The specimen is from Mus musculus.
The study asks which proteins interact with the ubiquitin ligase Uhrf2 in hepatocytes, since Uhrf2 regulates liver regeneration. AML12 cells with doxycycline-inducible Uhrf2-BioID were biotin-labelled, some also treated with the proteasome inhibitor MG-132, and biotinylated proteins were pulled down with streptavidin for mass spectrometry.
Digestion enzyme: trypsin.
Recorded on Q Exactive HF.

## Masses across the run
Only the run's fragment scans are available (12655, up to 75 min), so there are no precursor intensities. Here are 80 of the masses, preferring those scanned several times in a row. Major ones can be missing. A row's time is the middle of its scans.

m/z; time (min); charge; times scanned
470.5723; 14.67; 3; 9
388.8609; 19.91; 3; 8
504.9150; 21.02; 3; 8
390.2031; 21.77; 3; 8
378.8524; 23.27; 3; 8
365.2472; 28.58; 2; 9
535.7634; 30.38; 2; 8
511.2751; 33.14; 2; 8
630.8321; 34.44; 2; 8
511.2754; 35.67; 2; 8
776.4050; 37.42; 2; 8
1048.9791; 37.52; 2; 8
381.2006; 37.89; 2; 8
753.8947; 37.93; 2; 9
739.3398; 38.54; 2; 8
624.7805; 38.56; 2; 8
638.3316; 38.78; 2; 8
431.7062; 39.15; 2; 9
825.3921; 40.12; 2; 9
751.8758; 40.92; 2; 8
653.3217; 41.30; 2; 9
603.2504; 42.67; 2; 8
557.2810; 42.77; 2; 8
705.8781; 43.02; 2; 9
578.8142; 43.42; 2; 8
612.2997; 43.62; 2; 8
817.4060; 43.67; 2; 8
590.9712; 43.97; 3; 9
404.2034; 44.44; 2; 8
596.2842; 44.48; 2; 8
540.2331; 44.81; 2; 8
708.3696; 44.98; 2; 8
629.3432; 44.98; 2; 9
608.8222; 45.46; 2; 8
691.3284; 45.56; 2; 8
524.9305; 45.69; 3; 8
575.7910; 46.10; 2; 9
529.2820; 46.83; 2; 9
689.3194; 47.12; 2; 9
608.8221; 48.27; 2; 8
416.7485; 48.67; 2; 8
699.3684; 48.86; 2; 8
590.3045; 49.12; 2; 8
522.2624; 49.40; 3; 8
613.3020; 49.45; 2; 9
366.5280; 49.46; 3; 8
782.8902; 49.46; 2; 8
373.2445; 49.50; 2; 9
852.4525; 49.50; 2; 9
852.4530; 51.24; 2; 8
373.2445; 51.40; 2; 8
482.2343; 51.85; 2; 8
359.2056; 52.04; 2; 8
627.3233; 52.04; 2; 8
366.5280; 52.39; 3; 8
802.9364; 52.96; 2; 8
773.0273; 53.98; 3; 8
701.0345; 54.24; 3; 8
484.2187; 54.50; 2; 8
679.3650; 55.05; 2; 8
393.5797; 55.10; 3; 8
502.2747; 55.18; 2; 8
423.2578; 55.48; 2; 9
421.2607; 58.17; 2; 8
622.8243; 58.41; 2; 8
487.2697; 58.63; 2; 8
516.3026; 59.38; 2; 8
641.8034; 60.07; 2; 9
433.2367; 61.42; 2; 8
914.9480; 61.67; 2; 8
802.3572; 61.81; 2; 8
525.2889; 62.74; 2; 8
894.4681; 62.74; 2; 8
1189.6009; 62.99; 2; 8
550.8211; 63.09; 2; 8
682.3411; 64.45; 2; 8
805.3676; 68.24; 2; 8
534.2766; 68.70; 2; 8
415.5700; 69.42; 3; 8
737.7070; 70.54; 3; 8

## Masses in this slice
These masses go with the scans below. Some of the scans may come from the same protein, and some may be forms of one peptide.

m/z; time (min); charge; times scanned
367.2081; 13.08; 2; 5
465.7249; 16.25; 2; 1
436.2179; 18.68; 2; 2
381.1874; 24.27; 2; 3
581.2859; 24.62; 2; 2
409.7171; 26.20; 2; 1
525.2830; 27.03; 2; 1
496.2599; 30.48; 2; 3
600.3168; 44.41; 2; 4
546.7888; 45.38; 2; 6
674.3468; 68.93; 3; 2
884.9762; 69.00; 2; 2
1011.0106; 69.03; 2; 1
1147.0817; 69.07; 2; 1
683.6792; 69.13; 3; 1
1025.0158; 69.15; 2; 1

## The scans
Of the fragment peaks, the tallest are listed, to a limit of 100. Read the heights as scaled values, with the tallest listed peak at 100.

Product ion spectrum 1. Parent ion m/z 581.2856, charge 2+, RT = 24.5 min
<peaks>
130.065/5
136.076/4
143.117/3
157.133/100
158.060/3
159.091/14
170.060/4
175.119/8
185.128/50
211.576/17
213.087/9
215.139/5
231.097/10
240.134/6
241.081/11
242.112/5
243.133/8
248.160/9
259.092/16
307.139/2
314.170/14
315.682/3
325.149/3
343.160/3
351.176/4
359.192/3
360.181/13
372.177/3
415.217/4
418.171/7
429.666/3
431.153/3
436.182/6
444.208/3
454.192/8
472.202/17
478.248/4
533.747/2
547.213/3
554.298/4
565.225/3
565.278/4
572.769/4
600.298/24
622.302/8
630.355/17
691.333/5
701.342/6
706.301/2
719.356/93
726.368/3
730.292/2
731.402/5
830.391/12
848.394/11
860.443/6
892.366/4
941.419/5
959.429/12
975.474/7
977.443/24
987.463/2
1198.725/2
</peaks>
What each peak is:
- 248.16: y2
- 478.25: y4
- 565.28: y5
- 622.30: y6
- 719.36: y7
- 360.18: y7^2
- 848.39: y8
- 977.44: y9
- 185.13: b2
- 314.17: b3
- 359.19: y3-H2O
- 701.34: y7-H2O
- 351.18: y7-H2O^2
- 830.39: y8-H2O
- 959.43: y9-H2O
- 157.13: a2
- 572.77: precursor-NH3^2
- 213.09: int TE-H2O
- 215.14: int LE-CO
- 231.10: int TE
- 241.08: int EE-H2O
- 242.11: int PGS
- 243.13: int LE
- 259.09: int EE
- 343.16: int PGST
- 372.18: int LEE
- 472.20: int PGSTE
- 600.30: int PGSTEK
ID: ALEEPGSTEKT
Confidence in the match: 99%
Runners-up: none

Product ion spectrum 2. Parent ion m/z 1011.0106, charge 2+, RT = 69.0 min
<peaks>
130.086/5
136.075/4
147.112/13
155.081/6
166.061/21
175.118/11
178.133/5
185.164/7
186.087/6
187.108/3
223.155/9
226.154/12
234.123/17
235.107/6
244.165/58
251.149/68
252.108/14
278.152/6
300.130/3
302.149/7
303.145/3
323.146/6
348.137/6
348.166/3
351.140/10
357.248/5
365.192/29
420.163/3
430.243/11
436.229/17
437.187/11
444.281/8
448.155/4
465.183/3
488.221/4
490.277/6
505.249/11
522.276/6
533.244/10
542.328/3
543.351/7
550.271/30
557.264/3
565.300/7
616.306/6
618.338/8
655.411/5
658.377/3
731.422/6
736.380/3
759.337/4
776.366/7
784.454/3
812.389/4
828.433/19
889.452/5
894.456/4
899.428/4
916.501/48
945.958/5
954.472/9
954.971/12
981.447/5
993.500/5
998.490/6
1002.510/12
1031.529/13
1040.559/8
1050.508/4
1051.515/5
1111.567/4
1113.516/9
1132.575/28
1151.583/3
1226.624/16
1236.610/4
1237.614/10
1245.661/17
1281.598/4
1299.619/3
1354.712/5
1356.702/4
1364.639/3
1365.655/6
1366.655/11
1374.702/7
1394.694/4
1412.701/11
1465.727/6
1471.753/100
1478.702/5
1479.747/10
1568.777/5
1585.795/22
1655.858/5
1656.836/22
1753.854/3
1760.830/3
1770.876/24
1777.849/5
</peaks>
What each peak is:
- 175.12: y1
- 490.28: y4
- 618.34: y5
- 731.42: y6
- 916.50: y8
- 1031.53: y9
- 1132.58: y10
- 1245.66: y11
- 1374.70: y12
- 1471.75: y13
- 736.38: y13^2
- 1585.80: y14
- 1656.84: y15
- 1770.88: y16
- 954.47: y17^2
- 251.15: b2
- 365.19: b3
- 436.23: b4
- 550.27: b5
- 776.37: b7
- 889.45: b8
- 1356.70: y12-H2O
- 1568.78: y14-NH3
- 1753.85: y16-NH3
- 945.96: y17-NH3^2
- 348.17: b3-NH3
- 533.24: b5-NH3
- 759.34: b7-NH3
- 223.16: a2
- 522.28: a5
- 186.09: int NA
- 252.11: int HN
- 300.13: int NAN
- 323.15: int HNA
- 437.19: int HNAN
- 954.97: y17^2 M+1
ID: IHNANPELTDGQIQAMLR
Confidence in the match: 90%
Runners-up: none

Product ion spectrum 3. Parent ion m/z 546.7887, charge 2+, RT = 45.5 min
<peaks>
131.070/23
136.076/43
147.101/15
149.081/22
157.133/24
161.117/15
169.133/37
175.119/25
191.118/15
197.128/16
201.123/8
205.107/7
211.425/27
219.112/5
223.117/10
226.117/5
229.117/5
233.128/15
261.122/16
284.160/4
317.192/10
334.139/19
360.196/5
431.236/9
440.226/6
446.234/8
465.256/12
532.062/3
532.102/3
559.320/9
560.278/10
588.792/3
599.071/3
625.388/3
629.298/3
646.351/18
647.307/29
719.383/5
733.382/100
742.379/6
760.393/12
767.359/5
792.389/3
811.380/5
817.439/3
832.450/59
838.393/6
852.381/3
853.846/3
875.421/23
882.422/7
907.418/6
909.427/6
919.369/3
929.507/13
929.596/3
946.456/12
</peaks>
What each peak is:
- 175.12: y1
- 317.19: y3
- 446.23: y4
- 559.32: y5
- 646.35: y6
- 733.38: y7
- 832.45: y8
- 929.51: y9
- 465.26: y9^2
- 261.12: b2
- 233.13: a2
- 169.13: int PV-CO
- 197.13: int PV
- 201.12: int SI
- 284.16: int PVS
- 136.08: immonium Y
ID: YPVSSIEAAR
Confidence in the match: 99%
Runners-up: none
Likely also present: FADLSEAANR (2+), giving b2 219.11, b3 334.14, y3 360.20, y4 431.24, y5 560.28, y6 647.31, y7 760.39, y8 875.42, y9 946.46

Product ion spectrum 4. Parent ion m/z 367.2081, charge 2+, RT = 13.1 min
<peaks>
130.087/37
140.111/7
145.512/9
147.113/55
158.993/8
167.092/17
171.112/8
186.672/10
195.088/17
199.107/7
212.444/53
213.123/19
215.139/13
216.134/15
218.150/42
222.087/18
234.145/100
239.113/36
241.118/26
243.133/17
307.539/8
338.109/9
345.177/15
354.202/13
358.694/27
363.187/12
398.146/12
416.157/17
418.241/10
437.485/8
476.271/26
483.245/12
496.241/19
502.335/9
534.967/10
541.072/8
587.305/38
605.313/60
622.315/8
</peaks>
What each peak is: no ion series assigned
ID: not identified

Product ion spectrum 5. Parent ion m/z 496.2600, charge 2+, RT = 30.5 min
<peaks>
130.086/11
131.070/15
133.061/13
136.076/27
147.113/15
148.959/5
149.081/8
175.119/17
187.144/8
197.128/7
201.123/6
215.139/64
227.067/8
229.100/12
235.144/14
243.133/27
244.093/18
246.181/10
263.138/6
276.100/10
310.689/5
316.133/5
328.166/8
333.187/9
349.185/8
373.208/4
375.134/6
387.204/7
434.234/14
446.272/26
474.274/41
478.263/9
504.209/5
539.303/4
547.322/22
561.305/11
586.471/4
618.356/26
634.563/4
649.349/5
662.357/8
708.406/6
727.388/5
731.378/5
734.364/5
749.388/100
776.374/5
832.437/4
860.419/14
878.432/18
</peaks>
What each peak is:
- 147.11: y1
- 246.18: y2
- 474.27: y4
- 561.31: y5
- 662.36: y6
- 749.39: y7
- 878.43: y8
- 243.13: b2
- 130.09: y1-NH3
- 731.38: y7-H2O
- 860.42: y8-H2O
- 215.14: a2
- 229.10: int PM
- 316.13: int SPM
- 328.17: int PMV
ID: LESTSPMVK
Confidence in the match: 99%
Runners-up: none

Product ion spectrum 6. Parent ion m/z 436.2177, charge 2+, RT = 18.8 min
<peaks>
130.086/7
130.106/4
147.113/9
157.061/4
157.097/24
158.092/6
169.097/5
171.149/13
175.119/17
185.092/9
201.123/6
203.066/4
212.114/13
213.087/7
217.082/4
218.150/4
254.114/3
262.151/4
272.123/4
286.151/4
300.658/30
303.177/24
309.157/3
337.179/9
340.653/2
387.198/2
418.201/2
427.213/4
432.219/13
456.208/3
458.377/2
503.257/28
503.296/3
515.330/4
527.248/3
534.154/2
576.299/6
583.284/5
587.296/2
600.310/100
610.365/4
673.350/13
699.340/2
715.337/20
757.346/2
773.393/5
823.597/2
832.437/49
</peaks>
What each peak is:
- 175.12: y1
- 303.18: y2
- 432.22: y3
- 503.26: y4
- 600.31: y5
- 300.66: y5^2
- 715.34: y6
- 157.10: b2
- 272.12: b3
- 158.09: y1-NH3
- 286.15: y2-NH3
- 583.28: y5-NH3
- 254.11: b3-H2O
- 427.21: precursor-H2O^2
- 169.10: int PA
- 185.09: int DP-CO
- 213.09: int DP
ID: GVDPAEQR
Confidence in the match: 99%
Runners-up: none

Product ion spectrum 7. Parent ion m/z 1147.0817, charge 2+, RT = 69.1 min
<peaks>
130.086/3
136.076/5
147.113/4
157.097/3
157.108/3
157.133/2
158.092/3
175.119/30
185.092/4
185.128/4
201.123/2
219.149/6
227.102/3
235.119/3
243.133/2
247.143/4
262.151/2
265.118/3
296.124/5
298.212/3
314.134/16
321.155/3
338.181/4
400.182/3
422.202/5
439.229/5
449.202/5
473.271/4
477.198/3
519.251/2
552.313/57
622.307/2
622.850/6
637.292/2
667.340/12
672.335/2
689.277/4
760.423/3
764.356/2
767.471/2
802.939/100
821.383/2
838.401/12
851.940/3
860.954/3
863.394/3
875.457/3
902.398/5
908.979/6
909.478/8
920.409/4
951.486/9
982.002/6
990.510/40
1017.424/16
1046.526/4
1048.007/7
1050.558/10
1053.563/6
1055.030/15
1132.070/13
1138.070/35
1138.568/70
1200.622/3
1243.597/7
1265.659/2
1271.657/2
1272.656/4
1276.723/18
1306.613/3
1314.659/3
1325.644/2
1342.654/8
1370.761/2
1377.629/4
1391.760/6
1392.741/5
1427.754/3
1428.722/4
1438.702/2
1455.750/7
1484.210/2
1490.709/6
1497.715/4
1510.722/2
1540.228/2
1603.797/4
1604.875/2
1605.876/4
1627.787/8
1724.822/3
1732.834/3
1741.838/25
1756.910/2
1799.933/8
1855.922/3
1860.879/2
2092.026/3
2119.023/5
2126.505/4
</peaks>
What each peak is:
- 175.12: y1
- 338.18: y2
- 439.23: y3
- 552.31: y4
- 667.34: y5
- 838.40: y7
- 951.49: y8
- 1050.56: y9
- 1276.72: y11
- 1391.76: y12
- 1604.88: y14
- 802.94: y14^2
- 908.98: y16^2
- 990.51: y17^2
- 1055.03: y18^2
- 185.09: b2
- 314.13: b3
- 477.20: b4
- 689.28: b6
- 902.40: b8
- 1017.42: b9
- 1243.60: b11
- 1342.65: b12
- 1455.75: b13
- 1741.84: b16
- 2119.02: b19
- 157.11: y1-H2O
- 158.09: y1-NH3
- 321.16: y2-NH3
- 422.20: y3-NH3
- 764.36: y6-NH3
- 821.38: y7-NH3
- 851.94: y15-NH3^2
- 1799.93: y16-NH3
- 982.00: y17-NH3^2
- 2092.03: y18-NH3
- 1046.53: y18-NH3^2
- 296.12: b3-H2O
- 1325.64: b12-NH3
- 1724.82: b16-NH3
- 157.10: a2
- 449.20: a4
- 1314.66: a12
- 1427.75: a13
- 1138.07: precursor-H2O^2
- 1138.57: precursor-NH3^2
- 227.10: int PE
- 265.12: int TY
- 400.18: int IGND
- 136.08: immonium Y
- 909.48: y16^2 M+1
- 1605.88: y14 M+1
ID: SPEYPDGRDIIVIGNDITYR
Confidence in the match: 99%
Runners-up: none

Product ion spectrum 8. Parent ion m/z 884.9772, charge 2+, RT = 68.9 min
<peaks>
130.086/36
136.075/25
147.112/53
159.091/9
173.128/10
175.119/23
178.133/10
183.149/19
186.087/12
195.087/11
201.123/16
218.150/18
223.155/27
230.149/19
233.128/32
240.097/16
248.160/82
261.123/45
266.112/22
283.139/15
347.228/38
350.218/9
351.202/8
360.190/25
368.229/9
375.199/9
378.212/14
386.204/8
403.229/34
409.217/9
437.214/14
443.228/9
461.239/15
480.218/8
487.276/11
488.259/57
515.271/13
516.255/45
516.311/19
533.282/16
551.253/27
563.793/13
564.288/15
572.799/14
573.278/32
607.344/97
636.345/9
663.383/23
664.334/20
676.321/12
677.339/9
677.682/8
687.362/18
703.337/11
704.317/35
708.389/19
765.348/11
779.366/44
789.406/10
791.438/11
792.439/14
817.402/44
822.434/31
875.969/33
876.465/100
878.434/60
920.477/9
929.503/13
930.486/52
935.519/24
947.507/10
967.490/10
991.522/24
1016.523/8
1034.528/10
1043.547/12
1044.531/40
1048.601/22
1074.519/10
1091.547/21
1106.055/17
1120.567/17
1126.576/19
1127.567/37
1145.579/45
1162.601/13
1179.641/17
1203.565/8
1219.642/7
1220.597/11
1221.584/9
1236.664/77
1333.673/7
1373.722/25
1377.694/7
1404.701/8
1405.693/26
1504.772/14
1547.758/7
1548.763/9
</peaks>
What each peak is:
- 147.11: y1
- 248.16: y2
- 347.23: y3
- 607.34: y5
- 708.39: y6
- 822.43: y7
- 935.52: y8
- 1048.60: y9
- 1179.64: y10
- 1236.66: y11
- 1373.72: y12
- 687.36: y12^2
- 792.44: y14^2
- 186.09: b2
- 283.14: b3
- 533.28: b5
- 947.51: b9
- 1162.60: b11
- 130.09: y1-NH3
- 230.15: y2-H2O
- 1219.64: y11-NH3
- 266.11: b3-NH3
- 378.21: b4-H2O
- 515.27: b5-H2O
- 516.26: b5-NH3
- 573.28: b6-NH3
- 703.34: b7-H2O
- 704.32: b7-NH3
- 817.40: b8-NH3
- 929.50: b9-H2O
- 930.49: b9-NH3
- 1043.55: b10-H2O
- 1044.53: b10-NH3
- 1145.58: b11-NH3
- 572.80: b11-H2O^2
- 1404.70: b13-H2O
- 1405.69: b13-NH3
- 875.97: precursor-H2O^2
- 876.47: precursor-NH3^2
- 173.13: int VT-CO
- 195.09: int HG
- 201.12: int VT
- 233.13: int PY-CO
- 261.12: int PY
- 360.19: int PYV
- 461.24: int TPYV
- 136.08: immonium Y
ID: QGPLHGMLINTPYVTK
Confidence in the match: 99%
Runners-up: none

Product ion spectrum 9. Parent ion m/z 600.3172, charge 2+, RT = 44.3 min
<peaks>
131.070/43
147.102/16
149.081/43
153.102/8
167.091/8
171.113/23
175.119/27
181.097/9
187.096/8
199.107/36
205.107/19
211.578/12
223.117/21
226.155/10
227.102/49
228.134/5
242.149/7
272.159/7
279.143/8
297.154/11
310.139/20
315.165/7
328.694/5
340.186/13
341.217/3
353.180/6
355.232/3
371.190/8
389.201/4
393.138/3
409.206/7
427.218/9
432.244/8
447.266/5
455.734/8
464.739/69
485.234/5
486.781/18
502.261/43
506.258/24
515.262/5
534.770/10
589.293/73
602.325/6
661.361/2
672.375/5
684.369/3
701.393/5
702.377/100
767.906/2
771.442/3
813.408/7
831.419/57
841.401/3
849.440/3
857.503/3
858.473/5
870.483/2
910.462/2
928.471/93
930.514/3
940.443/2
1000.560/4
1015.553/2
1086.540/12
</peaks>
What each peak is:
- 175.12: y1
- 502.26: y4
- 589.29: y5
- 702.38: y6
- 831.42: y7
- 928.47: y8
- 464.74: y8^2
- 515.26: y9^2
- 1086.54: y10
- 171.11: b2
- 272.16: b3
- 485.23: y4-NH3
- 684.37: y6-H2O
- 813.41: y7-H2O
- 910.46: y8-H2O
- 455.73: y8-H2O^2
- 506.26: y9-H2O^2
- 534.77: y10-H2O^2
- 153.10: b2-H2O
- 181.10: int TP-H2O
- 199.11: int TP
- 227.10: int PE
- 340.19: int PEL
- 427.22: int PELS
ID: LGTPELSPTER
Confidence in the match: 99%
Runners-up: none

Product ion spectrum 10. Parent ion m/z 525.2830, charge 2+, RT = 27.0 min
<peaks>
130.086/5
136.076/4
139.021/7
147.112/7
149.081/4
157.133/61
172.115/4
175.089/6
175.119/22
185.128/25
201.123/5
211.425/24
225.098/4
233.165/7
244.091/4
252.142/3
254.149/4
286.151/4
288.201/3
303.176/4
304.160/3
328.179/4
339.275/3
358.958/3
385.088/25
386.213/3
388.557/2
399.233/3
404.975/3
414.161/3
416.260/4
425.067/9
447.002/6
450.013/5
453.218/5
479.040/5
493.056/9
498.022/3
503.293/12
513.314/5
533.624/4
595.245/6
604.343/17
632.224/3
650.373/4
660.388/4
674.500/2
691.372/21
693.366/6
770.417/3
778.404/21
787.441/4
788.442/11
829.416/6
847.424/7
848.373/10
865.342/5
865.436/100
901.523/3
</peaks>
What each peak is:
- 175.12: y1
- 303.18: y2
- 416.26: y3
- 503.29: y4
- 604.34: y5
- 691.37: y6
- 778.40: y7
- 865.44: y8
- 185.13: b2
- 286.15: y2-NH3
- 399.23: y3-NH3
- 847.42: y8-H2O
- 254.15: b3-H2O
- 157.13: a2
- 201.12: int LS
ID: ALSSSTSLQR
Confidence in the match: 99%
Runners-up: none

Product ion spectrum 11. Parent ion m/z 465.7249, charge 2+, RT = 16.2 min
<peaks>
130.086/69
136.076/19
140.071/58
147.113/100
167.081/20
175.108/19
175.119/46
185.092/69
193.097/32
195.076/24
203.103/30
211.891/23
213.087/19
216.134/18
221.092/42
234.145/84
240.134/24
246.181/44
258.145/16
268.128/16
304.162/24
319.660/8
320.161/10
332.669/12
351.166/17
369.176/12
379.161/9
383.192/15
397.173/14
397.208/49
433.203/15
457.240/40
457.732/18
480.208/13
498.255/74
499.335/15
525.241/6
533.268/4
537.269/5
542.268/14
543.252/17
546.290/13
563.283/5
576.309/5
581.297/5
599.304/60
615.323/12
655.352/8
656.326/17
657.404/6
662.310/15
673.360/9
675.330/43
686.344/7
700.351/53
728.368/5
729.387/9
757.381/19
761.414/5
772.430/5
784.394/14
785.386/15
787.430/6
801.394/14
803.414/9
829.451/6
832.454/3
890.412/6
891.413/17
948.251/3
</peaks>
What each peak is:
- 147.11: y1
- 234.15: y2
- 397.21: y3
- 498.26: y4
- 599.30: y5
- 700.35: y6
- 801.39: y7
- 130.09: y1-NH3
- 216.13: y2-H2O
- 581.30: y5-H2O
- 213.09: b2-H2O
- 203.10: a2
- 136.08: immonium Y
ID: ETTTTYSK
Confidence in the match: 99%
Runners-up: none

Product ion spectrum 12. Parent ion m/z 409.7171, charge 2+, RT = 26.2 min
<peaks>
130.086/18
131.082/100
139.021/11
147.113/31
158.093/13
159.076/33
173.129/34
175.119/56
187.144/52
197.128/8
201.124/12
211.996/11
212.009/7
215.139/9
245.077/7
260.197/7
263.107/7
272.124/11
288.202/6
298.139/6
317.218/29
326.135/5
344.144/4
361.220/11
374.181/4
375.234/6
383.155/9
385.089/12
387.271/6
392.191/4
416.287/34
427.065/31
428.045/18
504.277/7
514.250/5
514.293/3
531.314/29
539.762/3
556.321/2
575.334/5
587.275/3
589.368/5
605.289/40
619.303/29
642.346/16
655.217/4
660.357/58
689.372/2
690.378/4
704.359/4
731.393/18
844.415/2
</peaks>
What each peak is:
- 147.11: y1
- 260.20: y2
- 317.22: y3
- 416.29: y4
- 531.31: y5
- 660.36: y6
- 731.39: y7
- 159.08: b2
- 130.09: y1-NH3
- 514.29: y5-NH3
- 642.35: y6-H2O
- 131.08: a2
- 245.08: int ED
- 272.12: int DVG
- 326.14: int EDV-H2O
- 344.14: int EDV
ID: SAEDVGLK
Confidence in the match: 99%
Runners-up: none

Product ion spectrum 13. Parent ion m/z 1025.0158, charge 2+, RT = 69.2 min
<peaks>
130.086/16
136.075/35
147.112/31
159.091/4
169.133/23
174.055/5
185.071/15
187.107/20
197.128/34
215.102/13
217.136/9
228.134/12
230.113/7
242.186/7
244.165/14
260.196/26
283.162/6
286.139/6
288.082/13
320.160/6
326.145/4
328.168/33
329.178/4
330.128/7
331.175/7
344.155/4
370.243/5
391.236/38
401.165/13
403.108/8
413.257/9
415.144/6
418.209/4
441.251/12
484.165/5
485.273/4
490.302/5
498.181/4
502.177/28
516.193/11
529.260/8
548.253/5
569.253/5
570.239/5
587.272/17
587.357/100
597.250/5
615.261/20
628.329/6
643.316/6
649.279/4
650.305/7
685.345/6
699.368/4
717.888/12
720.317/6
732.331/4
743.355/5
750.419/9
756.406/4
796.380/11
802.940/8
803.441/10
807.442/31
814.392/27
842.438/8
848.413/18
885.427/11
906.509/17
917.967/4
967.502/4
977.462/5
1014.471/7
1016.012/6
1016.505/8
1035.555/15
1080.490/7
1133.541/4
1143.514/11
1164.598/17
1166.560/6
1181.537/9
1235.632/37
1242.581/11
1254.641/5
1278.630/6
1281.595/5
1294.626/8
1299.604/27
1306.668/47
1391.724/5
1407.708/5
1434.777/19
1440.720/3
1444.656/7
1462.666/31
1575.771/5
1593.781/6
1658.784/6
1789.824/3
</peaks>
What each peak is:
- 147.11: y1
- 260.20: y2
- 391.24: y3
- 490.30: y4
- 587.36: y5
- 750.42: y6
- 807.44: y7
- 906.51: y8
- 1035.56: y9
- 1164.60: y10
- 1235.63: y11
- 1306.67: y12
- 717.89: y13^2
- 802.94: y15^2
- 917.97: y17^2
- 967.50: y18^2
- 215.10: b2
- 330.13: b3
- 502.18: b5
- 615.26: b6
- 743.36: b7
- 814.39: b8
- 885.43: b9
- 1014.47: b10
- 1143.51: b11
- 1242.58: b12
- 1299.60: b13
- 650.31: b13^2
- 1462.67: b14
- 1658.78: b16
- 1789.82: b17
- 130.09: y1-NH3
- 242.19: y2-H2O
- 484.17: b5-H2O
- 597.25: b6-H2O
- 796.38: b8-H2O
- 1281.60: b13-H2O
- 1444.66: b14-H2O
- 187.11: a2
- 1016.01: precursor-H2O^2
- 1016.51: precursor-NH3^2
- 169.13: int PV-CO
- 197.13: int PV
- 286.14: int DGL
- 288.08: int DDG
- 320.16: int VGY
- 328.17: int PVM
- 370.24: int GLKA
- 401.17: int DDGL
- 441.25: int PVMI
- 136.08: immonium Y
- 803.44: y15^2 M+1
ID: DVDDGLKAAEEVGYPVMIK
Confidence in the match: 99%
Runners-up: none

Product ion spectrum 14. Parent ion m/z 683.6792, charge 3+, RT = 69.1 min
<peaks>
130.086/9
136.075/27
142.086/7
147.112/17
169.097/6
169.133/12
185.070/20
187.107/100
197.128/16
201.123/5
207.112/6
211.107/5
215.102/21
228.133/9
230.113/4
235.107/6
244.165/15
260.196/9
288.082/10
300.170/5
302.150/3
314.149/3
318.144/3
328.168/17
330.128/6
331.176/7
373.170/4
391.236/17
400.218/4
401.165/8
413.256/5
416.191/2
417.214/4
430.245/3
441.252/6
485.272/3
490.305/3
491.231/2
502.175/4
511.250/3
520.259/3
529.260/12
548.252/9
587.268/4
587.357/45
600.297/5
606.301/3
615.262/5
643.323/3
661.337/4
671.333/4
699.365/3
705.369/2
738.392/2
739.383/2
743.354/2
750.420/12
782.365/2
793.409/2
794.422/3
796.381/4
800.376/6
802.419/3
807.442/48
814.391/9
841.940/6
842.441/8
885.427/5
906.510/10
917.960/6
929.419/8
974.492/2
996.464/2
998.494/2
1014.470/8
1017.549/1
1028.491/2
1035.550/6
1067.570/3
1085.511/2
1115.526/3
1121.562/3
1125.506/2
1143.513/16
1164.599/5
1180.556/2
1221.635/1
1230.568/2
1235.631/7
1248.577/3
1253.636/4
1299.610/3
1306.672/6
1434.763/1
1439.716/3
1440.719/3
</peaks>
The same neutral mass as scan 13, in a different charge state and at about the same time. Recurring here: scan 13's y6, y7, y8, y9, y10, y11, y12 and y17^2.
What each peak is:
- 147.11: y1
- 260.20: y2
- 391.24: y3
- 490.31: y4
- 587.36: y5
- 750.42: y6
- 807.44: y7
- 906.51: y8
- 1035.55: y9
- 1164.60: y10
- 1235.63: y11
- 1306.67: y12
- 1434.76: y13
- 917.96: y17^2
- 215.10: b2
- 330.13: b3
- 502.18: b5
- 615.26: b6
- 743.35: b7
- 814.39: b8
- 885.43: b9
- 1014.47: b10
- 1143.51: b11
- 1299.61: b13
- 130.09: y1-NH3
- 1017.55: y9-H2O
- 794.42: y15-NH3^2
- 796.38: b8-H2O
- 996.46: b10-H2O
- 1125.51: b11-H2O
- 187.11: a2
- 587.27: a6
- 169.13: int PV-CO
- 197.13: int PV
- 288.08: int DDG
- 318.14: int GYP
- 328.17: int PVM
- 400.22: int KAAE
- 401.17: int DDGL
- 417.21: int VGYP
- 441.25: int PVMI
- 491.23: int YPVM
- 136.08: immonium Y
ID: DVDDGLKAAEEVGYPVMIK
Confidence in the match: 99%
Runners-up: none

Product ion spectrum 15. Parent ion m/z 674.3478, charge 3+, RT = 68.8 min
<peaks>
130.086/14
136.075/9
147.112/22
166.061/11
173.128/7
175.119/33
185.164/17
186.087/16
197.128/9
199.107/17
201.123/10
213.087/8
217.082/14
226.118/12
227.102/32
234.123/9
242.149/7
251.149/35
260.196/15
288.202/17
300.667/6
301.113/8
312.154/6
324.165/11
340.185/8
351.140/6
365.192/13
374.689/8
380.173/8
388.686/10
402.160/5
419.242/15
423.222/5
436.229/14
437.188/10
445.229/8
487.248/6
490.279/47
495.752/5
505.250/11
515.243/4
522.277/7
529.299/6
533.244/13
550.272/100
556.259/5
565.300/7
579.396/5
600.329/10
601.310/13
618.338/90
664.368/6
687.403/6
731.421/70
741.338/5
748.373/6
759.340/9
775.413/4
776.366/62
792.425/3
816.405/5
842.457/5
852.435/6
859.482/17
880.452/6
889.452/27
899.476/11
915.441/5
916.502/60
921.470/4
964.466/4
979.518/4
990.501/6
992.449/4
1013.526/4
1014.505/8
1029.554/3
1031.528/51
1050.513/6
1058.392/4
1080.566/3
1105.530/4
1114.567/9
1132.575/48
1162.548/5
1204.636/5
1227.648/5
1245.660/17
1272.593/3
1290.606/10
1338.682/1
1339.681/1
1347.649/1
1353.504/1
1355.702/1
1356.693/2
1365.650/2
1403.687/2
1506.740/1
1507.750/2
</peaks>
Same neutral mass as scan 2, in a different charge state and at about the same time. The peaks in common include scan 2's y1, y4, y5, y6, y8, y9, y10 and y11.
What each peak is:
- 175.12: y1
- 288.20: y2
- 419.24: y3
- 490.28: y4
- 618.34: y5
- 731.42: y6
- 859.48: y7
- 916.50: y8
- 1031.53: y9
- 1132.58: y10
- 1245.66: y11
- 251.15: b2
- 365.19: b3
- 436.23: b4
- 550.27: b5
- 324.17: b6^2
- 776.37: b7
- 388.69: b7^2
- 889.45: b8
- 445.23: b8^2
- 990.50: b9
- 495.75: b9^2
- 1105.53: b10
- 1162.55: b11
- 1290.61: b12
- 1403.69: b13
- 601.31: y5-NH3
- 842.46: y7-NH3
- 899.48: y8-NH3
- 1013.53: y9-H2O
- 1014.51: y9-NH3
- 1114.57: y10-H2O
- 1227.65: y11-H2O
- 1356.69: y12-H2O
- 533.24: b5-NH3
- 759.34: b7-NH3
- 380.17: b7-NH3^2
- 1272.59: b12-H2O
- 915.44: b17-NH3^2
- 522.28: a5
- 748.37: a7
- 186.09: int NA
- 199.11: int PE-CO
- 217.08: int TD
- 227.10: int PE
- 242.15: int QI
- 301.11: int DGQ
- 340.19: int PEL
- 402.16: int TDGQ
- 437.19: int HNAN
- 556.26: int PELTD
ID: IHNANPELTDGQIQAMLR
Confidence in the match: 99%
Runners-up: none

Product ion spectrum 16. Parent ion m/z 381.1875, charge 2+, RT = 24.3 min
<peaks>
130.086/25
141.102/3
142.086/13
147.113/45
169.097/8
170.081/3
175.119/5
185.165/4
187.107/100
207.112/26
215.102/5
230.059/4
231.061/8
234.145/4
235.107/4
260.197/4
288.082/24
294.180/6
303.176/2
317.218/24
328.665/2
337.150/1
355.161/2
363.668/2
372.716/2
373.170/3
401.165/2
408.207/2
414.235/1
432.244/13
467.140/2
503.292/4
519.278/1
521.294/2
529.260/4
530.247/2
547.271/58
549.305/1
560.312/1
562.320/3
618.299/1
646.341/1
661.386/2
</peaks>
Compared with scan 14, the neutral mass is about 1287.66 Da lighter. Recurring here: scan 14's b2, y1 and y2.
What each peak is:
- 147.11: y1
- 260.20: y2
- 317.22: y3
- 432.24: y4
- 547.27: y5
- 646.34: y6
- 215.10: b2
- 130.09: y1-NH3
- 414.24: y4-H2O
- 529.26: y5-H2O
- 530.25: y5-NH3
- 187.11: a2
- 231.06: int DD
- 288.08: int DDG
- 401.17: int DDGL
ID: DVDDGLK
Confidence in the match: 99%
Runners-up: none

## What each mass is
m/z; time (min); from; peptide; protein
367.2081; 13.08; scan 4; no label; -
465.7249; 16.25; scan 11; ETTTTYSK; Tmpo
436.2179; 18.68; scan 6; GVDPAEQR; Ncor1
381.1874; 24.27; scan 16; DVDDGLK; Acaca
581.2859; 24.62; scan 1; ALEEPGSTEKT; Scaf11
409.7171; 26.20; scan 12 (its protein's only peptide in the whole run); SAEDVGLK; Rpa1 (rests on one peptide)
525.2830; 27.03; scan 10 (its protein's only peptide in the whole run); ALSSSTSLQR; Zfp866 (rests on one peptide)
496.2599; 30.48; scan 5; LESTSPMVK; Ncor1
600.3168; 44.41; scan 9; LGTPELSPTER; Acaca
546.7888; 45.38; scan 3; YPVSSIEAAR; Tmpo
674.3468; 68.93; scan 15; IHNANPELTDGQIQAMLR; Acaca
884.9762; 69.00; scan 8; QGPLHGMLINTPYVTK; Acaca
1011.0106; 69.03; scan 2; IHNANPELTDGQIQAMLR; Acaca
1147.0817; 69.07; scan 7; SPEYPDGRDIIVIGNDITYR; Acaca
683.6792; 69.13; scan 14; DVDDGLKAAEEVGYPVMIK; Acaca
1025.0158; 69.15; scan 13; DVDDGLKAAEEVGYPVMIK; Acaca

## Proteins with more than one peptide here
- Scans 2, 7, 8, 9, 13, 14, 15 and 16: 6 peptides of Acetyl-CoA carboxylase 1 (Acaca, Q5SWU9). These scans cover residues 292-310, 1564-1579, 1667-1686, 2150-2160 and 2231-2248 of its 2345 residues.
- Scans 3 and 11: 2 peptides of Lamina-associated polypeptide 2, isoforms alpha/zeta (Tmpo, Q61033). These scans cover residues 314-321 and 519-528 of its 693 residues.
- Scans 5 and 6: 2 peptides of Nuclear receptor corepressor 1 (Ncor1, Q60974). These scans cover residues 2186-2193 and 2212-2220 of its 2453 residues.